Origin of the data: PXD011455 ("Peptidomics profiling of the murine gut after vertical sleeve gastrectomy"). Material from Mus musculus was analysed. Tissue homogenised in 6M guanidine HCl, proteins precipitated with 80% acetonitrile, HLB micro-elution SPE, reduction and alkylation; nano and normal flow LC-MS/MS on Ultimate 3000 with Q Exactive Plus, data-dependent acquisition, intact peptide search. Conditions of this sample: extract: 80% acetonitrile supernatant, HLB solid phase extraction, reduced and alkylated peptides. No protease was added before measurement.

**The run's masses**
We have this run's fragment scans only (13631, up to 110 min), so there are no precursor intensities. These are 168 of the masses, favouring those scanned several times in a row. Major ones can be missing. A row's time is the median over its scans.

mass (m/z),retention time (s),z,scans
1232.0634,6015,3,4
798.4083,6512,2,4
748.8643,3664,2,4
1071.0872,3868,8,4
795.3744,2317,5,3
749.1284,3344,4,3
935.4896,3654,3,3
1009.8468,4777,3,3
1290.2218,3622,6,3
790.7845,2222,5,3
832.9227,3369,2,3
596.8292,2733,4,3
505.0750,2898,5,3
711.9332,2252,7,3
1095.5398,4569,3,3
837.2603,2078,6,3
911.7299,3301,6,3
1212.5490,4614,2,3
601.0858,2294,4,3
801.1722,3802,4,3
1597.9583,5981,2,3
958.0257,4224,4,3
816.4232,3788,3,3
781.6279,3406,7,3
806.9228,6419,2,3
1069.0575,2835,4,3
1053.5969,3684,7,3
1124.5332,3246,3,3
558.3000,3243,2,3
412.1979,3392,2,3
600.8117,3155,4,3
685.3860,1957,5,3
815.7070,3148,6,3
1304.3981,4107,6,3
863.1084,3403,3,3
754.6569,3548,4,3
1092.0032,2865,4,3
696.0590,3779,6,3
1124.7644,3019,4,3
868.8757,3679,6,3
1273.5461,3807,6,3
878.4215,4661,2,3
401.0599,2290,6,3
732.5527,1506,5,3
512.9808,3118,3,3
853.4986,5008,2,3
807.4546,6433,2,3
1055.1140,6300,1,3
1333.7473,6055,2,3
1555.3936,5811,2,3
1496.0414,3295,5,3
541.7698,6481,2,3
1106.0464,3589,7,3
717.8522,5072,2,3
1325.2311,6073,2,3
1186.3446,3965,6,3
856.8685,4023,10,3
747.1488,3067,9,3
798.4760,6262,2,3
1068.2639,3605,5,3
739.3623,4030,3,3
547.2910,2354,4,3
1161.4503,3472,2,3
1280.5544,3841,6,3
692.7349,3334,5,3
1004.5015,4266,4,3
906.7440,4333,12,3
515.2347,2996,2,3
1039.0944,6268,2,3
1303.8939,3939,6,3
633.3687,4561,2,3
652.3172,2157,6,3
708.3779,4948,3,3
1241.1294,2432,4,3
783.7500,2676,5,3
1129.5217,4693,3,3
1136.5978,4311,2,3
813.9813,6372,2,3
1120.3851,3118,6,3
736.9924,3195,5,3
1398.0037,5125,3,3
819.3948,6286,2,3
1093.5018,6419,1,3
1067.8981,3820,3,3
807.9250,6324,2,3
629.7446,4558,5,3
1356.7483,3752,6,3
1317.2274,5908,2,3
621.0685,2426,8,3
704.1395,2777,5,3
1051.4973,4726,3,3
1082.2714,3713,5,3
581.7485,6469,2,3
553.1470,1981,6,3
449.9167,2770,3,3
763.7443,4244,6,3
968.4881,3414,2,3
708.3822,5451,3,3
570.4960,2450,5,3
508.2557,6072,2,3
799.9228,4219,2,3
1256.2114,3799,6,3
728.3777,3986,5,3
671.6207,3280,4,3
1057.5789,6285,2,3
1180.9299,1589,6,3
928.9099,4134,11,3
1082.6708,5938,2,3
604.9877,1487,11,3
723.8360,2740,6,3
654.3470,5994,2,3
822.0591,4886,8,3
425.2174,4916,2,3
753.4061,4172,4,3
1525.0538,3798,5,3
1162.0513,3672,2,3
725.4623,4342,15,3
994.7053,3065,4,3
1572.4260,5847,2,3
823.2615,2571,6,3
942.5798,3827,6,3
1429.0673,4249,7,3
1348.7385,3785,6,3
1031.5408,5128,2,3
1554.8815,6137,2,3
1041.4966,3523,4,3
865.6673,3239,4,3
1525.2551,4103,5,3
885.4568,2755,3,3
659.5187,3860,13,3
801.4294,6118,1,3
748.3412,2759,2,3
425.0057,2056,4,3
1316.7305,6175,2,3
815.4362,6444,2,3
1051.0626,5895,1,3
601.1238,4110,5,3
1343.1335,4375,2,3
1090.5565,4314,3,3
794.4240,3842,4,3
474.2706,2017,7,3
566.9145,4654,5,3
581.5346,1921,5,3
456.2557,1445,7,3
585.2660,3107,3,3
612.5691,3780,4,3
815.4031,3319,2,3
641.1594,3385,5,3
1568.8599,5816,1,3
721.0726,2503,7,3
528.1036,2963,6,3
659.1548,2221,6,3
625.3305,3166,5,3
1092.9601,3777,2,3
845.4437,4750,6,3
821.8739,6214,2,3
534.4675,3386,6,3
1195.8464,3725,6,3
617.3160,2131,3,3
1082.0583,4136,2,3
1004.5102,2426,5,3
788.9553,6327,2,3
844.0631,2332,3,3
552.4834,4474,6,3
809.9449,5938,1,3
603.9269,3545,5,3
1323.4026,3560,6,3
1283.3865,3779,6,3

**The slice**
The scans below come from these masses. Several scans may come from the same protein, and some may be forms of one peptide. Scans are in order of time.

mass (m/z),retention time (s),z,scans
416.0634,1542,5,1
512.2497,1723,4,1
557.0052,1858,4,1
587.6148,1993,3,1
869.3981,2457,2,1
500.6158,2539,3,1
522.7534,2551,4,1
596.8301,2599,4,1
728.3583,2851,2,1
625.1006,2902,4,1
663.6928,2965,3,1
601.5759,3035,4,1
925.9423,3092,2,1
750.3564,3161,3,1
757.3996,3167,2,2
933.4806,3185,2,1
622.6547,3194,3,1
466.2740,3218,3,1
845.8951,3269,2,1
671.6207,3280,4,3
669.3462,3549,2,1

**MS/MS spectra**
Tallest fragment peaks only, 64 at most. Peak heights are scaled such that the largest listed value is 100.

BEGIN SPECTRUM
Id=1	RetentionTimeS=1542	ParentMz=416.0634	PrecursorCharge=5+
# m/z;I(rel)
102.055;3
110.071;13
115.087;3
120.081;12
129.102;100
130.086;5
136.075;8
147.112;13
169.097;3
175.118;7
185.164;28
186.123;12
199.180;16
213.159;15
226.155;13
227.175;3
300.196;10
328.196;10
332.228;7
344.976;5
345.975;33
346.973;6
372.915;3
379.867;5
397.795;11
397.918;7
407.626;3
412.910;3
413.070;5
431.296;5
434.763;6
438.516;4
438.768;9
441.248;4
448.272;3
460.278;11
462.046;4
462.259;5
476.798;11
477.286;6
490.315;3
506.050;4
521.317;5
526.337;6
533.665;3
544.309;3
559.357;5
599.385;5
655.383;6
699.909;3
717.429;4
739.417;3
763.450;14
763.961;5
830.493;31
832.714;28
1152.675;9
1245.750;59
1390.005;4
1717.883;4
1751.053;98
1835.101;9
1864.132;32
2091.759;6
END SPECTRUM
Explained peaks: y1 = 147.11 | y3 = 332.23 | y4 = 431.30 | y6 = 599.39 | y6²⁺ = 300.20 | y10²⁺ = 476.80 | y11²⁺ = 526.34 | y16²⁺ = 763.45 | y18 = 1751.05 | y19 = 1864.13 | b2 = 213.16 | y1-H2O = 129.10 | y1-NH3 = 130.09 | a2 = 185.16
Best hit: VLLPKKSSATVGPKAPAVGKK
Probability correct: 90%
Close rivals: -
From: Histone H2AX (H2ax, P27661)

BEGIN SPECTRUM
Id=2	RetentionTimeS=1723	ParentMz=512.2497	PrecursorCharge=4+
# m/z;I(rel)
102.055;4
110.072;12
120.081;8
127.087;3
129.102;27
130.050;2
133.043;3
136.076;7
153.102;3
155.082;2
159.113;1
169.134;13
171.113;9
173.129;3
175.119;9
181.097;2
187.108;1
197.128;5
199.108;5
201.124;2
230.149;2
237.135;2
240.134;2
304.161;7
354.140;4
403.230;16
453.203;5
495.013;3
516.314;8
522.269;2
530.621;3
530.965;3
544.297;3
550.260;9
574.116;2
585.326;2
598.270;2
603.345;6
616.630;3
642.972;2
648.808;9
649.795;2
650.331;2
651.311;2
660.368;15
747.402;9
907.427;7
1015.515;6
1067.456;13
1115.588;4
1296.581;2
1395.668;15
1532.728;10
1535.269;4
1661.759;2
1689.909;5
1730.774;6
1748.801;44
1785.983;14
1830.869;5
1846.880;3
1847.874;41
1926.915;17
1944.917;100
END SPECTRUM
Explained peaks: y1 = 175.12 | y2 = 304.16 | y3 = 403.23 | y4 = 516.31 | y5 = 603.35 | y6 = 660.37 | y7 = 747.40 | y8 = 907.43 | y9 = 1067.46 | y11²⁺ = 648.81 | y12 = 1395.67 | y13 = 1532.73 | y14 = 1661.76 | y15 = 1748.80 | y16 = 1847.87 | y16³⁺ = 616.63 | y17 = 1944.92 | b2 = 199.11 | b6 = 651.31 | y17-H2O = 1926.92 | b2-H2O = 181.10 | a2 = 171.11 | internal VS-CO = 159.11 | internal PV-CO = 169.13 | internal VT-CO = 173.13 | internal VS = 187.11 | internal PV = 197.13 | internal VT = 201.12 | internal TK = 230.15 | internal HV = 237.14 | internal SEH = 354.14 | internal PVSEH = 550.26 | imm(E) = 102.06 | imm(H) = 110.07 | imm(C(cam)) = 133.04
Best hit: TPVSEHVTKC(+57.02)C(+57.02)SGSLVER
Probability correct: 99%
Close rivals: -
From: Albumin (Alb, P07724)

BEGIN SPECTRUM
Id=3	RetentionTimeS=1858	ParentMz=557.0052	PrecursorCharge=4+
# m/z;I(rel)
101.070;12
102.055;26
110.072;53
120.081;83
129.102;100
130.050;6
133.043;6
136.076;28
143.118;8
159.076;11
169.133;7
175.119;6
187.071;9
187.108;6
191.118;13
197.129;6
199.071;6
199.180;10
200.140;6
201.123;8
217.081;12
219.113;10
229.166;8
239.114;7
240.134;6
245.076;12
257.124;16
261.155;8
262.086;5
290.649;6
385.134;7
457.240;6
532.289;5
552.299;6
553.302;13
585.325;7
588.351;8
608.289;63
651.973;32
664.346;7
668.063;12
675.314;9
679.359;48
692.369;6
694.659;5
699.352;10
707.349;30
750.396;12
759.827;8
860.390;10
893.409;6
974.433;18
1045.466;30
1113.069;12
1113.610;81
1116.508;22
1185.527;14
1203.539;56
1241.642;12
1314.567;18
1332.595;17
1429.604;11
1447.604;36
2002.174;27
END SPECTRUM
Explained peaks: y2 = 257.12 | y4 = 457.24 | y5 = 585.33 | y7 = 860.39 | y8 = 974.43 | y9 = 1045.47 | y10 = 1116.51 | y11 = 1203.54 | y12 = 1332.60 | y13 = 1447.60 | y14²⁺ = 759.83 | b2 = 219.11 | b5 = 608.29 | b6 = 707.35 | b8 = 893.41 | y1-H2O = 102.06 | y2-H2O = 239.11 | y11-H2O = 1185.53 | y12-H2O = 1314.57 | y13-H2O = 1429.60 | a2 = 191.12 | a6 = 679.36 | internal SA = 159.08 | internal AD = 187.07 | internal ES-H2O = 199.07 | internal AK = 200.14 | internal SL = 201.12 | internal ES = 217.08 | internal DE = 245.08 | internal TC(+57.02) = 262.09 | imm(H) = 110.07 | imm(F) = 120.08 | imm(C(cam)) = 133.04
Best hit: FAKTC(+57.02)VADESAANC(+57.02)DKSLHT
Probability correct: 99%
Close rivals: -
From: Albumin (Alb, P07724)

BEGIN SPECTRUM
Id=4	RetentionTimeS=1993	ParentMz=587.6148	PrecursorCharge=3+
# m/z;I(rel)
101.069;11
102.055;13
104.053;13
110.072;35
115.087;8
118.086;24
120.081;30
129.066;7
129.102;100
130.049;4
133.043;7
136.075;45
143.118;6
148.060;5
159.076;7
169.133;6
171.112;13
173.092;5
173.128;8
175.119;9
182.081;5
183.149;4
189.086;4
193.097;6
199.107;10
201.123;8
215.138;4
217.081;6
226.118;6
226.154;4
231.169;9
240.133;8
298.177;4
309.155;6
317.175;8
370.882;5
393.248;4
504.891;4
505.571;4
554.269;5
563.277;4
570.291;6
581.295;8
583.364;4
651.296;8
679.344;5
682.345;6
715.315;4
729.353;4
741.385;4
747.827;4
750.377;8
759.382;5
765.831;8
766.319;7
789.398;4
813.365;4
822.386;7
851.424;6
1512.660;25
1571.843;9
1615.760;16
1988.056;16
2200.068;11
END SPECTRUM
Compared with scan 2, this peptide measures about 285.15 Da lighter. The peaks in common include scan 2's b2. Shifted by that mass: scan 2's y3 to 118.09 (y1 here), y4 to 231.17 (y2 here).
Explained peaks: y1 = 118.09 | y2 = 231.17 | b2 = 199.11 | b3 = 298.18 | b7 = 750.38 | b8 = 851.42 | b14²⁺ = 765.83 | b15²⁺ = 822.39 | b14-H2O = 1512.66 | b15-H2O²⁺ = 813.37 | a2 = 171.11 | imm(E) = 102.06 | imm(H) = 110.07 | imm(C(cam)) = 133.04
Best hit: TPVSEHVTKC(+57.02)C(+57.02)SGSLV
Probability correct: 90%
Close rivals: -
From: Albumin (Alb, P07724)

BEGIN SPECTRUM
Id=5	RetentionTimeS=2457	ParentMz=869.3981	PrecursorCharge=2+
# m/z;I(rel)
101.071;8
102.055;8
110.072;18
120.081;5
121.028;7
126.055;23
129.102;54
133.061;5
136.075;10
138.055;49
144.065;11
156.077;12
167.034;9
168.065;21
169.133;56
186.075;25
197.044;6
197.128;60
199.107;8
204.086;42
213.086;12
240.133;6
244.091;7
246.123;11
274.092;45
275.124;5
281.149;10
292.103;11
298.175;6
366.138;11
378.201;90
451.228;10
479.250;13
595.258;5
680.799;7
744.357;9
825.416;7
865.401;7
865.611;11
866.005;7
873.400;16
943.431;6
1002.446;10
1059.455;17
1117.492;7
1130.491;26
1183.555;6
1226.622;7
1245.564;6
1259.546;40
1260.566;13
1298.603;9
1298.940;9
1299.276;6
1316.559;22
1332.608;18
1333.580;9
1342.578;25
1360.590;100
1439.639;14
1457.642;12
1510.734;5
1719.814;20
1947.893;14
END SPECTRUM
Explained peaks: y2 = 281.15 | y3 = 378.20 | y4 = 479.25 | y8 = 865.40 | b2 = 244.09 | b7 = 744.36 | b8 = 873.40 | b9 = 1002.45 | b10 = 1059.46 | b11 = 1130.49 | b12 = 1259.55 | b13 = 1360.59 | b13²⁺ = 680.80 | b14 = 1457.64 | b13-H2O = 1342.58 | b14-H2O = 1439.64 | internal TPV = 298.18 | imm(Q) = 101.07 | imm(E) = 102.06 | imm(Y) = 136.08
Best hit: DQGSRTVEEGAETPVY
Probability correct: 99%
Close rivals: -
From: Carbonyl reductase [NADPH] 3 (Cbr3, Q8K354)

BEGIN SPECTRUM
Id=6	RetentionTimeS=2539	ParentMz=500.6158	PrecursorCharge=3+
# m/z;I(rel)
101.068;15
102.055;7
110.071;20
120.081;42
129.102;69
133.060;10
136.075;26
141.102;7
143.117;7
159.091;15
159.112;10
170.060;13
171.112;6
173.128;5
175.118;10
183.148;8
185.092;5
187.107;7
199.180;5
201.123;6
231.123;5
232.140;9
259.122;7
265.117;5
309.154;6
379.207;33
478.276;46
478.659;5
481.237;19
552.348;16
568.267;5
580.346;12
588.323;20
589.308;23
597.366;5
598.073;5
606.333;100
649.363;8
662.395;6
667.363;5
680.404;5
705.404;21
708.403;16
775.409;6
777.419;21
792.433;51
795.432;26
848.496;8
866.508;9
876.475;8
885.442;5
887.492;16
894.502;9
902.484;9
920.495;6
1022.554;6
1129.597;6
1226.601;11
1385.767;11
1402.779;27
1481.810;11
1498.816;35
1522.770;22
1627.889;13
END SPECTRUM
Explained peaks: y1 = 175.12 | y2 = 232.14 | y3 = 379.21 | y4 = 478.28 | y5 = 606.33 | y6 = 705.40 | y7 = 792.43 | y8 = 920.50 | y13 = 1402.78 | b2 = 185.09 | b6 = 580.35 | b7 = 708.40 | b8 = 795.43 | b9 = 894.50 | b10 = 1022.55 | y5-NH3 = 589.31 | y7-NH3 = 775.41 | y8-H2O = 902.48 | y12-H2O²⁺ = 649.36 | y13-NH3 = 1385.77 | b8-H2O = 777.42 | a6 = 552.35 | a7 = 680.40 | a9 = 866.51 | internal SV-CO = 159.11 | internal SV = 187.11 | imm(F) = 120.08
Best hit: PSKGPLQSVQVFGR
Probability correct: 99%
Close rivals: -
From: Small ribosomal subunit protein uS9 (Rps16, P14131)

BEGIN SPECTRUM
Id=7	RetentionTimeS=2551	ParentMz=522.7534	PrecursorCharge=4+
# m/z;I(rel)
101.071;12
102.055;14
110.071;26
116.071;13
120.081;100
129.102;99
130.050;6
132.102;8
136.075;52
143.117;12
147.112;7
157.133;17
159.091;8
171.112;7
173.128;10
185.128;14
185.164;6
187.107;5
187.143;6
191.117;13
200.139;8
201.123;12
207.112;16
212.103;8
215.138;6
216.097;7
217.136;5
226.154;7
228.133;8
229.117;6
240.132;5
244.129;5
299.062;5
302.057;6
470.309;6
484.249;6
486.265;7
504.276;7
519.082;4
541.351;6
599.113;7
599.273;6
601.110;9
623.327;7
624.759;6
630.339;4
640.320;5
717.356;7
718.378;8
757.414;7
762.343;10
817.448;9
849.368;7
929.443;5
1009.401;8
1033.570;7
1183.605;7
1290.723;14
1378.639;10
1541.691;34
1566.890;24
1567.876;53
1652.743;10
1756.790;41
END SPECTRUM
Explained peaks: y1 = 147.11 | y4 = 484.25 | y5 = 599.27 | y6 = 762.34 | y7 = 849.37 | y8 = 1009.40 | y11 = 1378.64 | y12 = 1541.69 | y14 = 1756.79 | b2 = 185.13 | y1-H2O = 129.10 | y2-H2O = 200.14 | y2-NH3 = 201.12 | y13-NH3 = 1652.74 | a2 = 157.13 | internal SQ = 216.10 | imm(Q) = 101.07 | imm(E) = 102.06 | imm(H) = 110.07 | imm(F) = 120.08 | imm(Y) = 136.08
Best hit: IAFSQYLQKC(+57.02)SYDEHAK
Probability correct: 99%
Close rivals: -
From: Albumin (Alb, P07724)

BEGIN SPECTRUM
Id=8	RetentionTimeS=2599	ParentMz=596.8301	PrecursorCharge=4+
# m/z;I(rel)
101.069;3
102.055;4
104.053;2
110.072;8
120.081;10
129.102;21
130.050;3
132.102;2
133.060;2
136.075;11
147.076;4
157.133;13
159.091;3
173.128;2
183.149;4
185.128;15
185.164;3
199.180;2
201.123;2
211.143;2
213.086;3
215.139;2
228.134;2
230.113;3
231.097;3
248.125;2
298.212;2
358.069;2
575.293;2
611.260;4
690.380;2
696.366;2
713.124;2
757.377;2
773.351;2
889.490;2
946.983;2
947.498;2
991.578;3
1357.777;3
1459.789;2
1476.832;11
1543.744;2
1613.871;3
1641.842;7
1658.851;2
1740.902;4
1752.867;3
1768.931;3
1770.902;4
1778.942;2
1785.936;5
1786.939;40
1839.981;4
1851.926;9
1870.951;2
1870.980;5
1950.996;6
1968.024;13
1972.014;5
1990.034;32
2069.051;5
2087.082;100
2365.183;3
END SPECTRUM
Explained peaks: y2 = 248.13 | y12²⁺ = 690.38 | y13 = 1476.83 | y16²⁺ = 889.49 | y17²⁺ = 946.98 | y18 = 1990.03 | y19 = 2087.08 | y19³⁺ = 696.37 | b2 = 185.13 | b3 = 298.21 | y1-H2O = 102.06 | y2-H2O = 230.11 | y2-NH3 = 231.10 | y13-NH3 = 1459.79 | y18-H2O = 1972.01 | y19-H2O = 2069.05 | a2 = 157.13 | internal LP-CO = 183.15 | internal LP = 211.14 | internal PD = 213.09 | internal VQ = 228.13 | imm(H) = 110.07
Best hit: ALLPPDATEPHGQLVRDKVVQT
Probability correct: 90%
Close rivals: -
From: Carbonyl reductase [NADPH] 3 (Cbr3, Q8K354)

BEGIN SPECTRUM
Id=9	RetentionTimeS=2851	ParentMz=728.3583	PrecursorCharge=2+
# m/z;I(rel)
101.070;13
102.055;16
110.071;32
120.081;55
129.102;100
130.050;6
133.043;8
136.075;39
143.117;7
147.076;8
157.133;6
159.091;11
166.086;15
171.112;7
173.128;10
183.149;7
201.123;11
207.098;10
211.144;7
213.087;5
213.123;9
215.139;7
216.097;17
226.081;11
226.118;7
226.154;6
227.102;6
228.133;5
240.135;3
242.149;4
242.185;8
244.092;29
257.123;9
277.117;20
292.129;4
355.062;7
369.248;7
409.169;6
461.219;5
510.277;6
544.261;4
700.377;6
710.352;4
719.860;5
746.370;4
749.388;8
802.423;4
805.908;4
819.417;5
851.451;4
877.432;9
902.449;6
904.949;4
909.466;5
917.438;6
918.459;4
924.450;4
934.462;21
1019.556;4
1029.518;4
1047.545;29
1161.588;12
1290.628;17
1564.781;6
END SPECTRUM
Explained peaks: y1 = 166.09 | y3 = 409.17 | b2 = 242.19 | b7 = 749.39 | b8 = 877.43 | b9 = 934.46 | b10 = 1047.55 | b11 = 1161.59 | b12 = 1290.63 | y2-H2O = 277.12 | b9-NH3 = 917.44 | internal GSF = 292.13 | imm(Q) = 101.07 | imm(E) = 102.06 | imm(F) = 120.08
Best hit: LKGSFSEQGINEF
Probability correct: 99%
Close rivals: -
From: Protein disulfide-isomerase A6 (Pdia6, Q922R8)

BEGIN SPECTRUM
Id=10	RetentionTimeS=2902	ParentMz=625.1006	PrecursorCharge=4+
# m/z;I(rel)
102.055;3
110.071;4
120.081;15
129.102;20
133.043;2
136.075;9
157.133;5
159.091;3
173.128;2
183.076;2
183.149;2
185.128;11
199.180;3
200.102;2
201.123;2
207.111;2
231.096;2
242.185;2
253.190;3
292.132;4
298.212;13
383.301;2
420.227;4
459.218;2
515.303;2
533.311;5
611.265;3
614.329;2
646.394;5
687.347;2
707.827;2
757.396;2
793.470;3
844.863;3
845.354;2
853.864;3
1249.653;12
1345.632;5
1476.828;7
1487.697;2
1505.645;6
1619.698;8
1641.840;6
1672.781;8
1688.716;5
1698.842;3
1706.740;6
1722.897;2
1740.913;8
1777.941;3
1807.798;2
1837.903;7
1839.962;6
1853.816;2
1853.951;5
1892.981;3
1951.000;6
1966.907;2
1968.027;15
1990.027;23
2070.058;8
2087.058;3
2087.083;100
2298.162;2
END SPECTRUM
Against scan 8, this peptide measures about 113.08 Da heavier. Recurring here: scan 8's y13, y18 and y19. Moved by the same mass: that scan's b2 to 298.21 (b3 here).
Explained peaks: y13 = 1476.83 | y16 = 1777.94 | y17 = 1892.98 | y18 = 1990.03 | y19 = 2087.08 | b2 = 185.13 | b3 = 298.21 | y1-H2O = 102.06 | y2-NH3 = 231.10 | y19-NH3 = 2070.06 | a2 = 157.13 | internal PPDATE = 611.27 | imm(H) = 110.07
Best hit: LALLPPDATEPHGQLVRDKVVQT
Probability correct: 90%
Close rivals: -
From: Carbonyl reductase [NADPH] 3 (Cbr3, Q8K354)

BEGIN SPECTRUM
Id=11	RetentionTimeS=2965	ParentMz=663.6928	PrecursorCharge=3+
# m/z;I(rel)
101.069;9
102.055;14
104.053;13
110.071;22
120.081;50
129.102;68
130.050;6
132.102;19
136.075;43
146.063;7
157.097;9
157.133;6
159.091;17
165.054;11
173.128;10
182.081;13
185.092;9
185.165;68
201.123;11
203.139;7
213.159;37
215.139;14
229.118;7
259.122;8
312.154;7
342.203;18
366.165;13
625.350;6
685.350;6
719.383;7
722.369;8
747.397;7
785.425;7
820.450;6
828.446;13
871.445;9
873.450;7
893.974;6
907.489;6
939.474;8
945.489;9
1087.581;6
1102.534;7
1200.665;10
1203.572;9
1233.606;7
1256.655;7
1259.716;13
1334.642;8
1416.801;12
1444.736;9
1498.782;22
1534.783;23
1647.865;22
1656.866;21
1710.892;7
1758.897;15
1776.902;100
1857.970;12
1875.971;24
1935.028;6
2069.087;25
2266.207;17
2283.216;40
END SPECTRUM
Explained peaks: y1 = 132.10 | y2 = 203.14 | y8 = 945.49 | y10 = 1233.61 | y13 = 1534.78 | y14 = 1647.87 | y15 = 1776.90 | y16 = 1875.97 | b2 = 213.16 | b3 = 342.20 | b14²⁺ = 828.45 | b15²⁺ = 893.97 | b16 = 1857.97 | y15-H2O = 1758.90 | a2 = 185.17 | imm(E) = 102.06 | imm(M) = 104.05
Best hit: IVEISLTC(+57.02)KNRVQNMAL
Probability correct: 99%
Close rivals: -
From: Translocon-associated protein subunit delta (Ssr4, Q62186)

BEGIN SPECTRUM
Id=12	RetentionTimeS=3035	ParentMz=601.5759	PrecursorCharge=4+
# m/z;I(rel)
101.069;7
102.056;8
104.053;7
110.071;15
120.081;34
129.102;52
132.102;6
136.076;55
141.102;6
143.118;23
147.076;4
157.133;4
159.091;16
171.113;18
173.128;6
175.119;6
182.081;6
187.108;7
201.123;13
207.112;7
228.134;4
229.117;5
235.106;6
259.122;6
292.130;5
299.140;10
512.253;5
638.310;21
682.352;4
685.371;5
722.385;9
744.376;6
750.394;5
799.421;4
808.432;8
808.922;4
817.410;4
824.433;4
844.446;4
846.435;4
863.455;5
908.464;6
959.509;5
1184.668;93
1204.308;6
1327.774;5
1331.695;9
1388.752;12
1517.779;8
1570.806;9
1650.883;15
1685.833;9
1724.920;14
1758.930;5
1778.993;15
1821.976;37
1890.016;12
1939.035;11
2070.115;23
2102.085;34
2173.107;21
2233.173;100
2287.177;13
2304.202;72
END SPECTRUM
Explained peaks: y1 = 132.10 | y12 = 1388.75 | y14 = 1650.88 | y15 = 1778.99 | y17 = 2070.12 | y18 = 2233.17 | y19 = 2304.20 | b2 = 171.11 | y16-NH3 = 1890.02 | y19-NH3 = 2287.18 | a2 = 143.12 | imm(E) = 102.06 | imm(Y) = 136.08
Best hit: VAYYQKYVDEASKKEIKDIL
Probability correct: 90%
Close rivals: -
From: Small ribosomal subunit protein uS9 (Rps16, P14131)

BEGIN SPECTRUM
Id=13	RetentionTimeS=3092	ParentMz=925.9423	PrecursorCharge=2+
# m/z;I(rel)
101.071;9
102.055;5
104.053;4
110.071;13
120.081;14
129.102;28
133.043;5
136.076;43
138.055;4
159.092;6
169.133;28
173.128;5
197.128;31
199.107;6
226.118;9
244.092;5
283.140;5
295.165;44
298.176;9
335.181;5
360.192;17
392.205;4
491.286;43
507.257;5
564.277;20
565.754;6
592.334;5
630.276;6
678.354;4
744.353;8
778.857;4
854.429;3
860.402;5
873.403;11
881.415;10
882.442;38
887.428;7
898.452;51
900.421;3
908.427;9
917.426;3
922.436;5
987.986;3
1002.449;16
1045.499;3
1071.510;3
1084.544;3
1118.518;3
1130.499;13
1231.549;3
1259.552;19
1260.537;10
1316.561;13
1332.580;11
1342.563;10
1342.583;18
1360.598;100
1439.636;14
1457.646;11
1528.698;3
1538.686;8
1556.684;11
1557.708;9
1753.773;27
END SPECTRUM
Against scan 5, this peptide measures about 113.09 Da heavier. Shared peaks include that scan's b2, b7, b8, b9, b11, b12, b13 and b14. Shifted by that mass: that scan's y3 to 491.29 (y4 here), y4 to 592.33 (y5 here).
Explained peaks: y2 = 295.17 | y4 = 491.29 | y5 = 592.33 | b2 = 244.09 | b7 = 744.35 | b8 = 873.40 | b9 = 1002.45 | b11 = 1130.50 | b11²⁺ = 565.75 | b12 = 1259.55 | b12²⁺ = 630.28 | b13 = 1360.60 | b14 = 1457.65 | b15²⁺ = 778.86 | b16²⁺ = 860.40 | b13-H2O = 1342.58 | b14-H2O = 1439.64 | b15-H2O = 1538.69 | a12 = 1231.55 | parent-NH3²⁺ = 917.43 | internal PV-CO = 169.13 | internal PV = 197.13 | internal TP = 199.11 | internal TPV = 298.18 | internal PVY = 360.19 | imm(Q) = 101.07 | imm(E) = 102.06 | imm(Y) = 136.08
Best hit: DQGSRTVEEGAETPVYL
Probability correct: 99%
Close rivals: -
From: Carbonyl reductase [NADPH] 3 (Cbr3, Q8K354)

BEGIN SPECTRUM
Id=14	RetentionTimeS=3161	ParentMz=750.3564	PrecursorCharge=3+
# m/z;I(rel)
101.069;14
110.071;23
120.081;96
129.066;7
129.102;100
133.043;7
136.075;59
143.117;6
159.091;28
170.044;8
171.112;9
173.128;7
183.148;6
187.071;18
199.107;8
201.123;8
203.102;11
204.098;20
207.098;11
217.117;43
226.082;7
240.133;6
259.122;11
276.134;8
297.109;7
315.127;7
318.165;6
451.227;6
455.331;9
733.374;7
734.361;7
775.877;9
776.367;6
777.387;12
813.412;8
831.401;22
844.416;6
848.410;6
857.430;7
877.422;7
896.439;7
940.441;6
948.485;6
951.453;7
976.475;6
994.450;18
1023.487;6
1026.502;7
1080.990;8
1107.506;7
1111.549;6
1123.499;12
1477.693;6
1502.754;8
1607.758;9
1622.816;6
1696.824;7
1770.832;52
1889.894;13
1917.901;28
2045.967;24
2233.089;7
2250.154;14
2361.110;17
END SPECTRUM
Explained peaks: y2 = 204.10 | b7 = 831.40 | b9 = 1123.50 | b13²⁺ = 775.88 | b15 = 1770.83 | b16 = 1917.90 | b17 = 2045.97 | b17²⁺ = 1023.49 | y2-NH3 = 187.07 | y3-NH3 = 315.13 | b14-H2O²⁺ = 848.41 | internal LG-CO = 143.12 | internal LG = 171.11 | internal FQ = 276.13 | imm(F) = 120.08 | imm(C(cam)) = 133.04 | imm(Y) = 136.08
Best hit: VKTNC(+57.02)DLYEKLGEYGFQNA
Probability correct: 90%
Close rivals: -
From: Albumin (Alb, P07724)

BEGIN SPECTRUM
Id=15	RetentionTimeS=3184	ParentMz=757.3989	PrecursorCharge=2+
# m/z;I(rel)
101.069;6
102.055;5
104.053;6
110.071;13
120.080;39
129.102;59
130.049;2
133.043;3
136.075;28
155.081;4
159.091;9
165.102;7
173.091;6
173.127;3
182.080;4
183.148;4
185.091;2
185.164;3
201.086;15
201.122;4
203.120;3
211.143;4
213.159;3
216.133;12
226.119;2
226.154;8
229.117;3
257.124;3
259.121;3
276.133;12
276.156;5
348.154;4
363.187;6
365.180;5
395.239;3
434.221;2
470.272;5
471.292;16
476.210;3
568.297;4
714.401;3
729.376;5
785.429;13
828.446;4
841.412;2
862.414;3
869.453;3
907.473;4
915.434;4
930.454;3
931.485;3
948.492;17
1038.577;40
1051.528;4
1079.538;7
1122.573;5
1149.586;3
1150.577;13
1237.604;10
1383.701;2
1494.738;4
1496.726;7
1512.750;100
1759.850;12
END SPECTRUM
Explained peaks: y4 = 471.29 | y6 = 729.38 | y7 = 828.45 | y9 = 1038.58 | b2 = 201.09 | b3 = 348.15 | b4 = 476.21 | b7 = 785.43 | y2-NH3 = 229.12 | a2 = 173.09 | internal PLVEE = 568.30 | imm(E) = 102.06 | imm(F) = 120.08
Best hit: AEFQPLVEEPKNL
Probability correct: 99%
Close rivals: -
From: Albumin (Alb, P07724)

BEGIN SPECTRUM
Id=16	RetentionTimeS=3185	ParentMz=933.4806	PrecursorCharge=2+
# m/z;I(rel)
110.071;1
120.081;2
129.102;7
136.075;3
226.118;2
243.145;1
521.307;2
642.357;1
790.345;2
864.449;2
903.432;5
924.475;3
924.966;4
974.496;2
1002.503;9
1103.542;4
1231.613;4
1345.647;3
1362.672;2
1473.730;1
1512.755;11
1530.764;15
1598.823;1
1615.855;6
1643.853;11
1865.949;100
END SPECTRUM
Explained peaks: y5 = 521.31 | y9 = 864.45 | b7 = 790.35 | b8 = 903.43 | b9 = 1002.50 | b10 = 1103.54 | b12 = 1231.61 | b13 = 1345.65 | b14 = 1473.73 | b15 = 1530.76 | b16 = 1643.85 | b15-H2O = 1512.76 | a16 = 1615.86 | parent-H2O²⁺ = 924.48 | parent-NH3²⁺ = 924.97 | parent = 1865.95 | imm(F) = 120.08
Best hit: (+42.01)-SSC(+57.02)SRVALVTGANKGIGF
Probability correct: 99%
Close rivals: -
From: Carbonyl reductase [NADPH] 3 (Cbr3, Q8K354)

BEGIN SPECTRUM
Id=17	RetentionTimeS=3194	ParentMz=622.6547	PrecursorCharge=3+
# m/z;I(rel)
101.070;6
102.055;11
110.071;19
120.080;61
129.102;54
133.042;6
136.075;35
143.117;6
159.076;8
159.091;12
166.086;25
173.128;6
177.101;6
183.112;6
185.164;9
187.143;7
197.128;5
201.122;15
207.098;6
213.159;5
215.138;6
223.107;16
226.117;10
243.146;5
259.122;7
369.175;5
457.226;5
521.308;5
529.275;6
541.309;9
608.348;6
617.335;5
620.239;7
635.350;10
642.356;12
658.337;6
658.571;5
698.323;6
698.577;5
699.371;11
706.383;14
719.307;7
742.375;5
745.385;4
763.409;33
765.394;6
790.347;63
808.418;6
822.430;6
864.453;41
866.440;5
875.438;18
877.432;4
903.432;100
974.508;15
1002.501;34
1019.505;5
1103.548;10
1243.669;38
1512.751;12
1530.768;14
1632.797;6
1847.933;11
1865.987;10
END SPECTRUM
The same neutral mass as scan 16, in a different charge state and at about the same time. Recurring here: that scan's b7, b8, b9, b10, b15, y5 and y9.
Explained peaks: y1 = 166.09 | y2 = 223.11 | y5 = 521.31 | y6 = 635.35 | y7 = 706.38 | y8 = 763.41 | y9 = 864.45 | b5 = 620.24 | b6 = 719.31 | b7 = 790.35 | b8 = 903.43 | b9 = 1002.50 | b10 = 1103.55 | b15 = 1530.77 | b16²⁺ = 822.43 | b15-H2O = 1512.75 | a1 = 102.06 | a8 = 875.44 | a9 = 974.51 | internal TG = 159.08 | internal VT-CO = 173.13 | internal VT-H2O = 183.11 | internal LV-CO = 185.16 | internal VT = 201.12 | internal LV = 213.16 | internal NK = 243.15 | imm(F) = 120.08 | imm(C(cam)) = 133.04
Best hit: (+42.01)-SSC(+57.02)SRVALVTGANKGIGF
Probability correct: 99%
Close rivals: -
From: Carbonyl reductase [NADPH] 3 (Cbr3, Q8K354)

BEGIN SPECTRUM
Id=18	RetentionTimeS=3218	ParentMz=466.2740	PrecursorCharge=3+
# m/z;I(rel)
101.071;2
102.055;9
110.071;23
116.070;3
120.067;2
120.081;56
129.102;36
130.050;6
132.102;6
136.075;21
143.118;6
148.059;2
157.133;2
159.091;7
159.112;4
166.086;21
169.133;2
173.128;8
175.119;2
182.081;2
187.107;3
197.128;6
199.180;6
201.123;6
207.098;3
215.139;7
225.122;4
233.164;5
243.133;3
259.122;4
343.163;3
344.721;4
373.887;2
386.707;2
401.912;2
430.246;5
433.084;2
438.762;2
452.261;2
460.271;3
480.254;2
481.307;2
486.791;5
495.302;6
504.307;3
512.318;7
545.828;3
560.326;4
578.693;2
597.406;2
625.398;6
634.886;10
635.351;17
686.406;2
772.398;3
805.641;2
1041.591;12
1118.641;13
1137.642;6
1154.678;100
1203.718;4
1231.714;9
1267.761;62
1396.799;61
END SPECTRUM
Explained peaks: y1 = 166.09 | y5 = 635.35 | y6²⁺ = 386.71 | y8 = 1041.59 | y9 = 1154.68 | y10 = 1267.76 | b1 = 130.05 | b2 = 243.13 | b4 = 512.32 | b5 = 625.40 | b8²⁺ = 495.30 | b9 = 1118.64 | b10 = 1231.71 | y9-NH3 = 1137.64 | b2-H2O = 225.12 | b8-NH3²⁺ = 486.79 | a1 = 102.06 | a2 = 215.14 | a5 = 597.41 | parent-H2O³⁺ = 460.27 | parent = 1396.80 | imm(H) = 110.07 | imm(F) = 120.08
Best hit: (+42.01)-SILRIHAREIF
Probability correct: 99%
Close rivals: -
From: Alpha-enolase (Eno1, P17182)

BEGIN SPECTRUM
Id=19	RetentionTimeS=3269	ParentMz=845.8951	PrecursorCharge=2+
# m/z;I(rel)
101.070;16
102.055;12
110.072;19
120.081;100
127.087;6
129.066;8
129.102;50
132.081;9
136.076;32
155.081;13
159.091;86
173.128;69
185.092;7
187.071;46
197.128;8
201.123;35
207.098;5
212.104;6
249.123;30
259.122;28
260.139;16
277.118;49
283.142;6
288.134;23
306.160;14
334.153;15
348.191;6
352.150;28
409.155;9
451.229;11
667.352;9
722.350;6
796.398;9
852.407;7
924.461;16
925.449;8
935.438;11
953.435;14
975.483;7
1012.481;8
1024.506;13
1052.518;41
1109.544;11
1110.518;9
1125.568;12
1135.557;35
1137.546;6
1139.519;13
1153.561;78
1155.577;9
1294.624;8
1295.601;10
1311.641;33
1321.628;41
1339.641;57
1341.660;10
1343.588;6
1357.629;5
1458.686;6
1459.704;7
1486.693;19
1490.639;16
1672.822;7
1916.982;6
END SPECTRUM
Explained peaks: y3 = 352.15 | y10 = 1343.59 | b2 = 201.12 | b3 = 348.19 | b5 = 667.35 | b6 = 796.40 | b7 = 924.46 | b8 = 1052.52 | b9 = 1153.56 | b10 = 1339.64 | y2-H2O = 187.07 | b9-H2O = 1135.56 | b10-H2O = 1321.63 | a2 = 173.13 | a9 = 1125.57 | a10 = 1311.64 | internal FE-CO = 249.12 | internal TW-CO = 260.14 | internal FE = 277.12 | internal TW = 288.13 | internal WF-CO = 306.16 | internal WF = 334.15 | imm(Q) = 101.07 | imm(E) = 102.06 | imm(F) = 120.08 | imm(Y) = 136.08 | imm(W) = 159.09
Best hit: TVFYREQQTWFEG
Probability correct: 99%
Close rivals: -
From: Ectonucleoside triphosphate diphosphohydrolase 5 (Entpd5, Q9WUZ9)

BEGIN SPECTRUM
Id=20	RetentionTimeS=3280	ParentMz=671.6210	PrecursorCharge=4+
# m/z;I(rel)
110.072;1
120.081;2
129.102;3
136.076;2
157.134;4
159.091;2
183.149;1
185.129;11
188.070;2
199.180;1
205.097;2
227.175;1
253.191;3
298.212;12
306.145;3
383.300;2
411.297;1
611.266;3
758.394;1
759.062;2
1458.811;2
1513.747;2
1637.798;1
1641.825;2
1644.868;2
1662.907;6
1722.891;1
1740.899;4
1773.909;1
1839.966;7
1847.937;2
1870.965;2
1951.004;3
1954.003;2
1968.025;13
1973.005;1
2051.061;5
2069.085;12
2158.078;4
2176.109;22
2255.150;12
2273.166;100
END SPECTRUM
Against scan 10, this peptide measures about 186.08 Da heavier. The peaks in common include scan 10's b2 and b3. Moved by the same mass: that scan's y13 to 1662.91 (y14 here), y18 to 2176.11 (y19 here), y19 to 2273.17 (y20 here).
Explained peaks: y1 = 205.10 | y2 = 306.15 | y14 = 1662.91 | y19 = 2176.11 | y20 = 2273.17 | y20³⁺ = 758.39 | b2 = 185.13 | b3 = 298.21 | b4 = 411.30 | y20-H2O = 2255.15 | a2 = 157.13 | a4 = 383.30 | internal LL-CO = 199.18 | internal LL = 227.18 | internal PPDATE = 611.27 | imm(H) = 110.07 | imm(W) = 159.09
Best hit: LALLPPDATEPHGQLVRDKVVQTW
Probability correct: 90%
Close rivals: -
From: Carbonyl reductase [NADPH] 3 (Cbr3, Q8K354)

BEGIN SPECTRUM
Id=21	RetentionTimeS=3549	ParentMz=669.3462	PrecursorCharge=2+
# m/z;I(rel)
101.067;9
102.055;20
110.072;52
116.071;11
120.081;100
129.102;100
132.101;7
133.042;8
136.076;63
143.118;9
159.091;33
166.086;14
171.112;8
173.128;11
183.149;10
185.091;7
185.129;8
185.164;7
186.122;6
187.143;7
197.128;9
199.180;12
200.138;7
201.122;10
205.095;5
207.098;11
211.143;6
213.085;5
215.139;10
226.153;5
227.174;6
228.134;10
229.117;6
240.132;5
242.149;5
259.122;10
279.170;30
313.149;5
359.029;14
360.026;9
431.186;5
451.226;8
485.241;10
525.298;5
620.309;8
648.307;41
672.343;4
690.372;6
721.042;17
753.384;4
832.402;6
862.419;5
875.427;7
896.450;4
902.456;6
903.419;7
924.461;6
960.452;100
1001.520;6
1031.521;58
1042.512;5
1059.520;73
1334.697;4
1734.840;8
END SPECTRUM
Explained peaks: y1 = 166.09 | y2 = 279.17 | y7 = 690.37 | b4 = 485.24 | b5 = 648.31 | b7 = 832.40 | b8 = 903.42 | b9 = 960.45 | b10 = 1059.52 | b10-NH3 = 1042.51 | a5 = 620.31 | a10 = 1031.52 | internal PS = 185.09 | internal AGV = 228.13 | internal PSAG = 313.15 | internal PSAGVL = 525.30 | imm(F) = 120.08 | imm(Y) = 136.08
Best hit: DRNVYPSAGVLF
Probability correct: 99%
Close rivals: -
From: Epsilon-sarcoglycan (Sgce, O70258)

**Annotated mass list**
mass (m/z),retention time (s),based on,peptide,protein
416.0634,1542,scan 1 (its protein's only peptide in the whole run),VLLPKKSSATVGPKAPAVGKK,H2ax (rests on one peptide)
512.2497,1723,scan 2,TPVSEHVTKC(+57.02)C(+57.02)SGSLVER,Alb
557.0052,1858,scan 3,FAKTC(+57.02)VADESAANC(+57.02)DKSLHT,Alb
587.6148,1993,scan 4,TPVSEHVTKC(+57.02)C(+57.02)SGSLV,Alb
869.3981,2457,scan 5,DQGSRTVEEGAETPVY,Cbr3
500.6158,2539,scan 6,PSKGPLQSVQVFGR,Rps16
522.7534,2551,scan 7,IAFSQYLQKC(+57.02)SYDEHAK,Alb
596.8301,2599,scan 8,ALLPPDATEPHGQLVRDKVVQT,Cbr3
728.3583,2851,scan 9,LKGSFSEQGINEF,Pdia6
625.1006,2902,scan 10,LALLPPDATEPHGQLVRDKVVQT,Cbr3
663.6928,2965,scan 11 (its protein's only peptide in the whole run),IVEISLTC(+57.02)KNRVQNMAL,Ssr4 (rests on one peptide)
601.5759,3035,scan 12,VAYYQKYVDEASKKEIKDIL,Rps16
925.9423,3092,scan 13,DQGSRTVEEGAETPVYL,Cbr3
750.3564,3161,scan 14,VKTNC(+57.02)DLYEKLGEYGFQNA,Alb
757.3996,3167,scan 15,AEFQPLVEEPKNL,Alb
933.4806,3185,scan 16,(+42.01)-SSC(+57.02)SRVALVTGANKGIGF,Cbr3
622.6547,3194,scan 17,(+42.01)-SSC(+57.02)SRVALVTGANKGIGF,Cbr3
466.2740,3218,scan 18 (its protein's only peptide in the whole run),(+42.01)-SILRIHAREIF,Eno1 (rests on one peptide)
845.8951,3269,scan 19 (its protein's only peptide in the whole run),TVFYREQQTWFEG,Entpd5 (rests on one peptide)
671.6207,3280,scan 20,LALLPPDATEPHGQLVRDKVVQTW,Cbr3
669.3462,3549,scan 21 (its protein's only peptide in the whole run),DRNVYPSAGVLF,Sgce (rests on one peptide)

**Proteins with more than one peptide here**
- Scans 2, 3, 4, 7, 14 and 15: 6 peptides of Albumin (Alb, P07724). These scans cover residues 49-65, 73-92, 399-430 and 491-508 of its 608 residues.
- Scans 5, 8, 10, 13, 16, 17 and 20: 6 peptides of Carbonyl reductase [NADPH] 3 (Cbr3, Q8K354). These scans cover residues 2-19 and 238-277 of its 277 residues.
- Scans 6 and 12: 2 peptides of Small ribosomal subunit protein uS9 (Rps16, P14131). These scans cover residues 2-15 and 93-112 of its 146 residues.